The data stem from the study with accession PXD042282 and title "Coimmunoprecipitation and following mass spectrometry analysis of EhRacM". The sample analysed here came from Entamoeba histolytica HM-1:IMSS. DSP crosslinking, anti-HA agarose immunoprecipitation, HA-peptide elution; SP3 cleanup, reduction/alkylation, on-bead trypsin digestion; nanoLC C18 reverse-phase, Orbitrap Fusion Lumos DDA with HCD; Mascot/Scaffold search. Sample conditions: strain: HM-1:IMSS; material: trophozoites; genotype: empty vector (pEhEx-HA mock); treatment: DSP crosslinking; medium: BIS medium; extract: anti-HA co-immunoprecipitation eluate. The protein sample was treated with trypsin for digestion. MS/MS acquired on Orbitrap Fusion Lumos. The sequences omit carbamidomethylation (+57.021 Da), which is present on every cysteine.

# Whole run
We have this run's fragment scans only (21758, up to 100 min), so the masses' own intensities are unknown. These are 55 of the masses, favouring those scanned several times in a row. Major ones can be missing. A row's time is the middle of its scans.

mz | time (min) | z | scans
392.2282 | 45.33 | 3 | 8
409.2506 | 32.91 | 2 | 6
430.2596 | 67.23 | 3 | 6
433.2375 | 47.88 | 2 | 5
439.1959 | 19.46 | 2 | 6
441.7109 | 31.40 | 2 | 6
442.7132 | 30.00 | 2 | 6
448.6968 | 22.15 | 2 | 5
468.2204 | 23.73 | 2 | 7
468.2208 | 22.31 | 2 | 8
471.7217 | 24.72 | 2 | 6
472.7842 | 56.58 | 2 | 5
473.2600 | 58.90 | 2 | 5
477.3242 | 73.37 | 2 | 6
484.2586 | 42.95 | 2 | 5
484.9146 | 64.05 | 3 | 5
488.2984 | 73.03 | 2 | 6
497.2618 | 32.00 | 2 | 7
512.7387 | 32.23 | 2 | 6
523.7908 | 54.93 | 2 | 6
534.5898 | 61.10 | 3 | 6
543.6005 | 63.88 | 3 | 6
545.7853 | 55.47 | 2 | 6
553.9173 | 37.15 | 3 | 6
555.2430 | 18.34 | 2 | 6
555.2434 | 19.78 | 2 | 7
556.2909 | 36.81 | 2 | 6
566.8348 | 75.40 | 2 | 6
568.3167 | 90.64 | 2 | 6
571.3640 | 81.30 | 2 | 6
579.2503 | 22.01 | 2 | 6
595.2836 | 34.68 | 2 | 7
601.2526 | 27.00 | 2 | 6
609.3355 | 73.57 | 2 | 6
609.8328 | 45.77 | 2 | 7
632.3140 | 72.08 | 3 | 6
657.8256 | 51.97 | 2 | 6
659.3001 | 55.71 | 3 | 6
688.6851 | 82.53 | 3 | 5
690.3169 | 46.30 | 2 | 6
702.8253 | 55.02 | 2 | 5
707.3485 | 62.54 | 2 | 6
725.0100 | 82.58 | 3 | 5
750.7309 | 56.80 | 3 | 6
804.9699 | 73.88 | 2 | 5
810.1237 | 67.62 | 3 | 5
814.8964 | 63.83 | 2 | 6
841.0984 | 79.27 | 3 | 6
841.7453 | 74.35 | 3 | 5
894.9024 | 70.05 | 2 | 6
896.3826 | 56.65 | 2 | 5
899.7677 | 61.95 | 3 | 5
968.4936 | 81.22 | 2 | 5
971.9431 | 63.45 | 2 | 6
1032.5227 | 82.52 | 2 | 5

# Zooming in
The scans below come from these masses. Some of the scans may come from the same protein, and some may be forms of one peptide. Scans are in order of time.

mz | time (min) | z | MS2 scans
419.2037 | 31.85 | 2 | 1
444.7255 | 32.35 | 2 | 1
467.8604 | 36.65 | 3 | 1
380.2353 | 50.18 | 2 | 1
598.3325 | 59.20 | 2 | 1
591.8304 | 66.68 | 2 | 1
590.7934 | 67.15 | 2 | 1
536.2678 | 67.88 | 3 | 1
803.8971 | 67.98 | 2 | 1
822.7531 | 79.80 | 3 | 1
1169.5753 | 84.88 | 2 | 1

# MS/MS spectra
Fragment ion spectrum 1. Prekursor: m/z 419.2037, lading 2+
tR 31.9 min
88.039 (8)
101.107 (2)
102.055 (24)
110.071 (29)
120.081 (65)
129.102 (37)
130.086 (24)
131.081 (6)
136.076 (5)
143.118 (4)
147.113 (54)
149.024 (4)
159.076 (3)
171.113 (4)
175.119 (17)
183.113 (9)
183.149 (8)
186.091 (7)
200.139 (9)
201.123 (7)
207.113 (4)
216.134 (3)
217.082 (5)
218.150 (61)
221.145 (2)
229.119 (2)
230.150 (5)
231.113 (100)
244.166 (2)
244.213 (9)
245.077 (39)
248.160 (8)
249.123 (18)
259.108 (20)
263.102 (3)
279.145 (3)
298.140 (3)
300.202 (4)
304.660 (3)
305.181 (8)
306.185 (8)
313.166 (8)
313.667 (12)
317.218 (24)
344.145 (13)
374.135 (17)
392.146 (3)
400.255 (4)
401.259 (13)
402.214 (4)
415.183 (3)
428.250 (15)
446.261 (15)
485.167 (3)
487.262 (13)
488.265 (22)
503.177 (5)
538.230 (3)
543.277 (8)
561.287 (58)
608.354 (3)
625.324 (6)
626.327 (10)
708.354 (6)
Fragment assignments: y1 = 147.11; y2 = 218.15; y3 = 317.22; y4 = 446.26; y5 = 561.29; y6 = 708.35; b3 = 392.15; y1-H2O = 129.10; y1-NH3 = 130.09; y2-H2O = 200.14; y2-NH3 = 201.12; y4-H2O = 428.25; y5-H2O = 543.28; b2-H2O = 259.11; b3-H2O = 374.14; b4-H2O = 503.18; a1 = 102.06; a2 = 249.12; int(VA-CO) = 143.12; int(VA) = 171.11; int(DE-CO) = 217.08; int(EV) = 229.12; int(DE) = 245.08; int(FD) = 263.10; int(DEV) = 344.15; int(DEVA) = 415.18; immonium D = 88.04; immonium K = 101.11; immonium F = 120.08
Best hit: EFDEVAK
Confidence: confident

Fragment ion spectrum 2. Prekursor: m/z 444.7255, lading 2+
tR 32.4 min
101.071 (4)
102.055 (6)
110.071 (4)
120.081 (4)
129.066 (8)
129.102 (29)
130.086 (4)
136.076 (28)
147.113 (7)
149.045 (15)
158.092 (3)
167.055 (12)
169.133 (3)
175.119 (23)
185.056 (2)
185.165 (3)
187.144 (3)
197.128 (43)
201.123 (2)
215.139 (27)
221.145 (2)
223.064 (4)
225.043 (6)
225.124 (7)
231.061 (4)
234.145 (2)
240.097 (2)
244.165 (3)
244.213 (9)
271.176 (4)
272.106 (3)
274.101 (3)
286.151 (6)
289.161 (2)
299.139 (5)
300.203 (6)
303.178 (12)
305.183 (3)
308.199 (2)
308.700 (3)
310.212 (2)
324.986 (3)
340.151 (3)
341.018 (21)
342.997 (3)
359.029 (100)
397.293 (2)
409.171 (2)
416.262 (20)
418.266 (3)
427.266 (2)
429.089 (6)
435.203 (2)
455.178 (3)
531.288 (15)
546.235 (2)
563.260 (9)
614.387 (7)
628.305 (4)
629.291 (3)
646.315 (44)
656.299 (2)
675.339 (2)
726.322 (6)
Fragment assignments: y1 = 175.12; y2 = 303.18; y3 = 416.26; y4 = 531.29; y5 = 646.32; y1-NH3 = 158.09; y2-NH3 = 286.15; y5-H2O = 628.31; y5-NH3 = 629.29; b2-H2O = 225.12; b3-H2O = 340.15; b4-H2O = 455.18; a1 = 102.06; a2 = 215.14; immonium Q = 101.07
Best hit: EIDDLQR
Confidence: confident

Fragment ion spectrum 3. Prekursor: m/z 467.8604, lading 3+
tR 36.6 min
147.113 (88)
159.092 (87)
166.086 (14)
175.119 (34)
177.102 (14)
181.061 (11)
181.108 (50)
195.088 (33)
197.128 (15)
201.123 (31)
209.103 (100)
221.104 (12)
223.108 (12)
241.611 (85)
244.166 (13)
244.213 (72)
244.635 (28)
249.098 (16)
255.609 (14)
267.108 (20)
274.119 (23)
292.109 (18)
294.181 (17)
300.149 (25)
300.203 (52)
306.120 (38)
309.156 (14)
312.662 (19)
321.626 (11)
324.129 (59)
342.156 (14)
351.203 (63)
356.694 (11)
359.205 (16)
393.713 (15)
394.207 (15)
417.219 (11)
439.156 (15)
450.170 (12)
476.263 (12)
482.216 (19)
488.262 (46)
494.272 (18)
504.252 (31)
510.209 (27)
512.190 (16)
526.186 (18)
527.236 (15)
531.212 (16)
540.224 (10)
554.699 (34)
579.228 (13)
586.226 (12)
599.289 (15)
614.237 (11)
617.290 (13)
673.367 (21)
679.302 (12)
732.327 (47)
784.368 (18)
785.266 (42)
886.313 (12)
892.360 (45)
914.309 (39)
Fragment assignments: y1 = 147.11; y2 = 294.18; y3 = 351.20; y4 = 488.26; y4^2 = 244.64; y5^2 = 309.16; y6 = 732.33; y7 = 892.36; b2 = 209.10; b3 = 324.13; b4 = 510.21; b4^2 = 255.61; b6 = 785.27; b7 = 914.31; b8^2 = 526.19; b9^2 = 554.70; y5-H2O = 599.29; y5-H2O^2 = 300.15; y8-NH3^2 = 531.21; b3-H2O = 306.12; a2 = 181.11; a4 = 482.22; a7 = 886.31; int(HG) = 195.09; int(EH-H2O) = 249.10; int(EH) = 267.11; int(HGF) = 342.16; int(DEHG) = 439.16; immonium W = 159.09
Best hit: HADWCDEHGFK
Confidence: confident

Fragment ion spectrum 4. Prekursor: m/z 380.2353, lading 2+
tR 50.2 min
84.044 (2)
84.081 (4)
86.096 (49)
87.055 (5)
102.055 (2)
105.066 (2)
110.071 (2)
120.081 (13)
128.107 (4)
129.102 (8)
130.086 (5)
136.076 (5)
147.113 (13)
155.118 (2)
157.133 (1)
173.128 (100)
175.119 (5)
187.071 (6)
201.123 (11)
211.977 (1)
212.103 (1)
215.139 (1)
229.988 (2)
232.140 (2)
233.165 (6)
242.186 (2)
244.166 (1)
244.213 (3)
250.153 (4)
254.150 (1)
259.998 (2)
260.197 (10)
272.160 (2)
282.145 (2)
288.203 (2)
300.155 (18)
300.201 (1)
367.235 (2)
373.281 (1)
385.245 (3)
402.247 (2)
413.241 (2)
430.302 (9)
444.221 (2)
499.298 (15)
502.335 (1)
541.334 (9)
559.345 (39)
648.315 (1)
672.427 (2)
Fragment assignments: y1 = 147.11; y2 = 260.20; y3 = 373.28; y4 = 430.30; y5 = 559.35; y6 = 672.43; b2 = 201.12; y1-H2O = 129.10; y1-NH3 = 130.09; y2-H2O = 242.19; y5-H2O = 541.33; a2 = 173.13; int(EG) = 187.07; int(IEG-H2O) = 282.15; int(IEG) = 300.16; int(IEGL) = 413.24; immonium E-H2O = 84.04; immonium K-NH3 = 84.08; immonium L/I = 86.10; immonium E = 102.06
Best hit: SIEGLIK
Confidence: confident

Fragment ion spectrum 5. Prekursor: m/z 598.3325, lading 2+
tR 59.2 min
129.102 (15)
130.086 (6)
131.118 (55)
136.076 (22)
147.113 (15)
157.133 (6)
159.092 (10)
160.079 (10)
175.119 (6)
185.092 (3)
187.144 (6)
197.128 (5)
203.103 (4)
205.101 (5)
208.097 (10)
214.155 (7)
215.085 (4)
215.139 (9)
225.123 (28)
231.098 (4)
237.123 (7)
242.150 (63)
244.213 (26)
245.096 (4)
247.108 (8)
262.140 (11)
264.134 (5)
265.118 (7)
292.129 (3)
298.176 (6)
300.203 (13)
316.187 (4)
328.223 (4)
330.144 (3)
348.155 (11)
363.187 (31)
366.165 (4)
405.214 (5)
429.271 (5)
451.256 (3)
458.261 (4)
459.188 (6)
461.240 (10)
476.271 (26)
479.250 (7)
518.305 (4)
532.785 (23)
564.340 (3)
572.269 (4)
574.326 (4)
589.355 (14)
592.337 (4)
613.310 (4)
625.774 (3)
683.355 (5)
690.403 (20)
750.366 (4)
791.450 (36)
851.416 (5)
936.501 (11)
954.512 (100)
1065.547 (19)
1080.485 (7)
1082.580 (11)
Fragment assignments: y1 = 147.11; y2 = 262.14; y3 = 363.19; y4 = 476.27; y5 = 589.36; y6 = 690.40; y7 = 791.45; y8 = 954.51; y9 = 1082.58; b2 = 242.15; b3 = 405.21; y1-H2O = 129.10; y1-NH3 = 130.09; y4-H2O = 458.26; y8-H2O = 936.50; y9-NH3 = 1065.55; y9-H2O^2 = 532.79; b2-NH3 = 225.12; a2 = 214.16; int(TT-H2O) = 185.09; int(TL-CO) = 187.14; int(TL-H2O) = 197.13; int(TT) = 203.10; int(TL) = 215.14; int(YT-CO) = 237.12; int(YT-H2O) = 247.11; int(QY-CO) = 264.13; int(YT) = 265.12; int(QY) = 292.13; int(TTL-H2O) = 298.18; int(TTL) = 316.19; int(TLL) = 328.22; int(YTT-H2O) = 348.16; int(YTT) = 366.17; int(TTLL) = 429.27; int(YTTL) = 479.25; immonium Y = 136.08
Best hit: IQYTTLLTDK
Confidence: confident
Likely also present: MTEYWNDTHQYFR (3+, m/z 597.59): y1 = 175.12; y4 = 613.31; y5 = 750.37; y6 = 851.42; y8 = 1080.49

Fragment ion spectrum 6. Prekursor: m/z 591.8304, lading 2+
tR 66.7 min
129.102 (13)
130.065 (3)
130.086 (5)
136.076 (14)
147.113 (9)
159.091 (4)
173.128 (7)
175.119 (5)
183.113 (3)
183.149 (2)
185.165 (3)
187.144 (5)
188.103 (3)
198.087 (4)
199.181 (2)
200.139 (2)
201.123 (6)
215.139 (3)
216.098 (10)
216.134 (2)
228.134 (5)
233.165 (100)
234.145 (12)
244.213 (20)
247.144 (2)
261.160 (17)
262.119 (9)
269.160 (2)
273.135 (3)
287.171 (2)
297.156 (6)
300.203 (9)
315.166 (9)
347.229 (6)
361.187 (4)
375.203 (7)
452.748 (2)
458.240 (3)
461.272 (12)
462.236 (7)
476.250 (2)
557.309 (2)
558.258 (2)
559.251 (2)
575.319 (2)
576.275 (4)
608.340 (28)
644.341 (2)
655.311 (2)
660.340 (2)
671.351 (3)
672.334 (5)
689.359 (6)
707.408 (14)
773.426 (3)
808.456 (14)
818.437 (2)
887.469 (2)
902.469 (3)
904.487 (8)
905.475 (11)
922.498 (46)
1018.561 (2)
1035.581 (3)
Fragment assignments: y1 = 147.11; y2 = 234.15; y3 = 347.23; y4 = 461.27; y5 = 608.34; y6 = 707.41; y7 = 808.46; y8 = 922.50; y9 = 1035.58; b2 = 261.16; b3 = 375.20; b4 = 476.25; b5 = 575.32; y1-H2O = 129.10; y1-NH3 = 130.09; y2-H2O = 216.13; y8-H2O = 904.49; y8-NH3 = 905.48; y8-H2O^2 = 452.75; y9-NH3 = 1018.56; b4-H2O = 458.24; b5-H2O = 557.31; a2 = 233.17; int(TV-CO) = 173.13; int(TV-H2O) = 183.11; int(NT-CO) = 188.10; int(NT-H2O) = 198.09; int(IN-CO) = 200.14; int(TV) = 201.12; int(NT) = 216.10; int(IN) = 228.13; int(VF) = 247.14; int(FN) = 262.12; int(NTV-H2O) = 297.16; int(NTV) = 315.17; int(VFN) = 361.19; int(NTVF) = 462.24
Best hit: FINTVFNISK
Confidence: confident

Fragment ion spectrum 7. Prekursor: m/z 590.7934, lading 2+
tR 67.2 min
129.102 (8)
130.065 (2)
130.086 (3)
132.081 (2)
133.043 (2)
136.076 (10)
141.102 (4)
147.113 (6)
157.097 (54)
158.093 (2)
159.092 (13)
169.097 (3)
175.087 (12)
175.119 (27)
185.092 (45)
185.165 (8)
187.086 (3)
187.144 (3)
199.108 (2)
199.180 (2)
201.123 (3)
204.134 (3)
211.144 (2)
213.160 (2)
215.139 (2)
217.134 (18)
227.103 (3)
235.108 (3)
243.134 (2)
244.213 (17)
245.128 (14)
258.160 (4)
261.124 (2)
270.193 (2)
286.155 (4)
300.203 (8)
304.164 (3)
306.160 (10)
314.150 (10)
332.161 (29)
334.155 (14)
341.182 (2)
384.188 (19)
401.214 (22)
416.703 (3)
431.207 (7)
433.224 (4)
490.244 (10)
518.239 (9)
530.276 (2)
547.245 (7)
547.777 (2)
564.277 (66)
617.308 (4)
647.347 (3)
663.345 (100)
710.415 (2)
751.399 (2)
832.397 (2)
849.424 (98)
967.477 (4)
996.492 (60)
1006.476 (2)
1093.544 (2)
Fragment assignments: y1 = 175.12; y2 = 304.16; y3 = 401.21; y4 = 564.28; y5 = 663.35; y6 = 849.42; y7 = 996.49; y8 = 1093.54; b2 = 185.09; b3 = 332.16; b4 = 518.24; b5 = 617.31; y1-NH3 = 158.09; y3-NH3 = 384.19; y6-NH3 = 832.40; y6-NH3^2 = 416.70; b3-H2O = 314.15; a2 = 157.10; a4 = 490.24; int(PE-CO) = 199.11; int(PF-CO) = 217.13; int(PE) = 227.10; int(PF) = 245.13; int(WV-CO) = 258.16; int(YP) = 261.12; int(WV) = 286.16; int(FW-CO) = 306.16; int(FW) = 334.16; int(PFW) = 431.21; int(FWV) = 433.22; int(PFWV) = 530.28; immonium Y = 136.08; immonium W = 159.09
Best hit: SPFWVYPER
Confidence: confident

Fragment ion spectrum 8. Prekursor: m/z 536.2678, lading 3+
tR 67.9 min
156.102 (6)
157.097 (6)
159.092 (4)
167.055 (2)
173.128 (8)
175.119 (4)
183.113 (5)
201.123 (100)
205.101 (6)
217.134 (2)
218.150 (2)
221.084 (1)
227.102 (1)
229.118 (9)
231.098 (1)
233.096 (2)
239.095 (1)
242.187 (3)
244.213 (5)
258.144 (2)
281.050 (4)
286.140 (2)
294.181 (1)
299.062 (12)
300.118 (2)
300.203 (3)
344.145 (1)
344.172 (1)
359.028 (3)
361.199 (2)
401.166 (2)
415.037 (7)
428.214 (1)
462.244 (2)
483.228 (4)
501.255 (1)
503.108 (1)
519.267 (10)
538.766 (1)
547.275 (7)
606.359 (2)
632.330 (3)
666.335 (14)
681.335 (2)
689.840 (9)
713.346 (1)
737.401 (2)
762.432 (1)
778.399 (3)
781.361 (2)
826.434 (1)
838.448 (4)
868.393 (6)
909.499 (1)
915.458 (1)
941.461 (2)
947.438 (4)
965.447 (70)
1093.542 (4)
Fragment assignments: y1 = 175.12; y2 = 361.20; y3 = 462.24; y4 = 519.27; y5 = 666.34; y6 = 781.36; y7 = 868.39; y8 = 965.45; y8^2 = 483.23; y9 = 1093.54; y9^2 = 547.28; y11^2 = 632.33; y12^2 = 689.84; b2 = 229.12; b3 = 344.15; b4 = 401.17; b8 = 826.43; b9 = 941.46; y2-NH3 = 344.17; y4-H2O = 501.26; y8-H2O = 947.44; y9-NH3^2 = 538.77; a2 = 201.12; int(LK) = 242.19; int(IDG) = 286.14; int(PSD) = 300.12; int(KPSD) = 428.21; immonium W = 159.09
Best hit: DIDGLKPSDFGTWR
Confidence: confident

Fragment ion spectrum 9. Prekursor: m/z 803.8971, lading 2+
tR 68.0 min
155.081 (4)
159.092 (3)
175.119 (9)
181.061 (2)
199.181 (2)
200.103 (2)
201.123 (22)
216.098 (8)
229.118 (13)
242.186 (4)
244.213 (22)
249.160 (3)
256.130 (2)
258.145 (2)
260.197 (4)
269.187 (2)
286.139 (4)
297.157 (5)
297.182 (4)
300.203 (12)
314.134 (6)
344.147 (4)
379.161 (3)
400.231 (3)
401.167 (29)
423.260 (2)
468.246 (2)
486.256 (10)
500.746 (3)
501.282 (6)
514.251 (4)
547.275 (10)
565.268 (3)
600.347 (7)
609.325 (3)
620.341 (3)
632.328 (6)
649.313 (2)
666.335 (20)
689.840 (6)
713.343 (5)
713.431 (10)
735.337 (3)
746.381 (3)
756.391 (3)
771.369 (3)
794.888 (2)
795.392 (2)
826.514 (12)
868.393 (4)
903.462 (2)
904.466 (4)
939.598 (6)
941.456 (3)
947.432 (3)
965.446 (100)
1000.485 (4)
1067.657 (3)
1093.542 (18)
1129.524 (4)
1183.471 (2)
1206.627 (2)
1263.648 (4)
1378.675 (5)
The same neutral mass as scan 8, in a different charge state and at about the same time. Recurring here: that scan's y1, y5, y7, y8, y9, y9^2, y11^2 and y12^2.
Fragment assignments: y1 = 175.12; y5 = 666.34; y7 = 868.39; y8 = 965.45; y9 = 1093.54; y9^2 = 547.28; y10 = 1206.63; y11 = 1263.65; y11^2 = 632.33; y12 = 1378.68; y12^2 = 689.84; y13^2 = 746.38; b2 = 229.12; b3 = 344.15; b4 = 401.17; b5 = 514.25; b9 = 941.46; y5-NH3 = 649.31; y8-H2O = 947.43; a2 = 201.12; a5 = 486.26; precursor-H2O^2 = 794.89; int(LK) = 242.19; int(IDG) = 286.14; immonium W = 159.09; precursor-H2O^2+i = 795.39
Best hit: DIDGLKPSDFGTWR
Confidence: confident

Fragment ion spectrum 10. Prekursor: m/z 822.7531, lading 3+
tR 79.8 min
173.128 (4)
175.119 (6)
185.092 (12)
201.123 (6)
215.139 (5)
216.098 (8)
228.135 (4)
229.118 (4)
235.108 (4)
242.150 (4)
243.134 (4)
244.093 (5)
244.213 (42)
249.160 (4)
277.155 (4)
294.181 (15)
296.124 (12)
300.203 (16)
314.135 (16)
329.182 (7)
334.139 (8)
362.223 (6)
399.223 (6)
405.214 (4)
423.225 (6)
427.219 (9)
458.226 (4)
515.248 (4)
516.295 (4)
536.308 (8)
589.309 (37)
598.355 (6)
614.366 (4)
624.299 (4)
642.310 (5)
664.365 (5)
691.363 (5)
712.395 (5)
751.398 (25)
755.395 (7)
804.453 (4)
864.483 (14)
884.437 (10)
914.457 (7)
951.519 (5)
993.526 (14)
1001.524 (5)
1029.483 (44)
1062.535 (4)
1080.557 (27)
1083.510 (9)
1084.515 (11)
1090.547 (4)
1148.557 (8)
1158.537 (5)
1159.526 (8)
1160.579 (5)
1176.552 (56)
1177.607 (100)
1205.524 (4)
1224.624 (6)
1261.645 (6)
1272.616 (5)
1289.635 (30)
Fragment assignments: y2 = 294.18; y3 = 423.23; y4 = 536.31; y5 = 664.37; y6 = 751.40; y7 = 864.48; y8 = 993.53; y9 = 1080.56; y10 = 1177.61; y10^2 = 589.31; b5 = 598.36; b6 = 712.40; b8 = 914.46; b9 = 1029.48; b9^2 = 515.25; b10 = 1176.55; b11 = 1289.64; b20^2 = 1160.58; y2-NH3 = 277.16; y3-H2O = 405.21; b10-H2O = 1158.54; b10-NH3 = 1159.53; b11-NH3 = 1272.62; a10 = 1148.56; a11 = 1261.65; int(IS-CO) = 173.13; int(PS) = 185.09; int(IS) = 201.12; int(EI-CO) = 215.14; int(SQ) = 216.10; int(LN) = 228.14; int(ID) = 229.12; int(QL) = 242.15; int(EI) = 243.13; int(DQ) = 244.09; int(PSE-H2O) = 296.12; int(PSE) = 314.14; int(ISQ) = 329.18; int(IPSE) = 427.22; int(EISQ) = 458.23; int(PSEISQ) = 642.31
Best hit: KIDQLNSDDFIPSEISQLEFK
Confidence: confident

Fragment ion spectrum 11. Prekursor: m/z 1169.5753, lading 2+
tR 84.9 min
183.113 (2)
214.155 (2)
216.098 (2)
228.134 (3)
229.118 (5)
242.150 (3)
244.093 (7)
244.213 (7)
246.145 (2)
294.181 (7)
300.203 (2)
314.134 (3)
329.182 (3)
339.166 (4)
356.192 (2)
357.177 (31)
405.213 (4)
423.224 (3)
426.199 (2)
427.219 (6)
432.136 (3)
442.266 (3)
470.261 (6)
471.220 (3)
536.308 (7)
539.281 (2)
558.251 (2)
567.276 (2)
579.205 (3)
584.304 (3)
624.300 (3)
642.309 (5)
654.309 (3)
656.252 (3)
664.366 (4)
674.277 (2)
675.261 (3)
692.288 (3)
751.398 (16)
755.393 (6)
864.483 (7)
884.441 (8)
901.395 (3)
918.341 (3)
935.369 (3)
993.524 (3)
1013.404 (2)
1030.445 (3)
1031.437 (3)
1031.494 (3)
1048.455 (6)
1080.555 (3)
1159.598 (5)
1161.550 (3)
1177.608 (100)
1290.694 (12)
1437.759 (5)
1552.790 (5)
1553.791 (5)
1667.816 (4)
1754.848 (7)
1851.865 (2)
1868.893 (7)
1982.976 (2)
Against scan 10, the neutral mass is about 128.10 Da lighter. The peaks in common include that scan's y3, y4, y5, y6, y7, y8, y9 and y10. Shifted by that mass: that scan's b5 to 470.26 (b4 here), b6 to 584.30 (b5 here), b9 to 901.40 (b8 here), b10 to 1048.46 (b9 here), b11 to 1161.55 (b10 here).
Fragment assignments: y2 = 294.18; y3 = 423.22; y4 = 536.31; y5 = 664.37; y6 = 751.40; y7 = 864.48; y8 = 993.52; y9 = 1080.56; y10 = 1177.61; y11 = 1290.69; y12 = 1437.76; y13 = 1552.79; y14 = 1667.82; y15 = 1754.85; y16 = 1868.89; b2 = 229.12; b3 = 357.18; b4 = 470.26; b5 = 584.30; b8 = 901.40; b9 = 1048.46; b10 = 1161.55; y3-H2O = 405.21; y10-H2O = 1159.60; y16-NH3 = 1851.87; b3-H2O = 339.17; b5-NH3 = 567.28; b6-NH3 = 654.31; b9-H2O = 1030.45; b9-NH3 = 1031.44; a3 = 329.18; a4 = 442.27; int(QL-CO) = 214.16; int(SQ) = 216.10; int(LN) = 228.13; int(QL) = 242.15; int(DQ) = 244.09; int(PSE) = 314.13; int(QLN) = 356.19; int(IPSE) = 427.22; int(NSDD) = 432.14; int(DQLN) = 471.22; int(PSEISQ) = 642.31; y13+i = 1553.79
Best hit: IDQLNSDDFIPSEISQLEFK
Confidence: confident

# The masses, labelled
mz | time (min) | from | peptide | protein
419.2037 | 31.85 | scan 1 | EFDEVAK | protein disulfide-isomerase (C4M1M6)
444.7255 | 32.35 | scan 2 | EIDDLQR | protein disulfide-isomerase (C4M1M6)
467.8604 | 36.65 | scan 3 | HADWCDEHGFK | protein disulfide-isomerase (C4M1M6)
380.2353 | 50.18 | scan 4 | SIEGLIK | protein disulfide-isomerase (C4M1M6)
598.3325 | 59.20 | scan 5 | IQYTTLLTDK | protein disulfide-isomerase (C4M1M6)
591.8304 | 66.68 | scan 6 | FINTVFNISK | protein disulfide-isomerase (C4M1M6)
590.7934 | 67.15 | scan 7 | SPFWVYPER | protein disulfide-isomerase (C4M1M6)
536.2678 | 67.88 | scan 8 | DIDGLKPSDFGTWR | protein disulfide-isomerase (C4M1M6)
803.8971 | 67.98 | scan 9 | DIDGLKPSDFGTWR | protein disulfide-isomerase (C4M1M6)
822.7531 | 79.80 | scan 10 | KIDQLNSDDFIPSEISQLEFK | protein disulfide-isomerase (C4M1M6)
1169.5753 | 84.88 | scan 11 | IDQLNSDDFIPSEISQLEFK | protein disulfide-isomerase (C4M1M6)

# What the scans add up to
- Scans 1, 2, 3, 4, 5, 6, 7, 8, 9, 10 and 11: 10 peptides of protein disulfide-isomerase (EHI_133970, C4M1M6). These scans cover residues 75-85, 116-135, 215-230, 241-261, 291-311 and 323-329 of its 339 residues.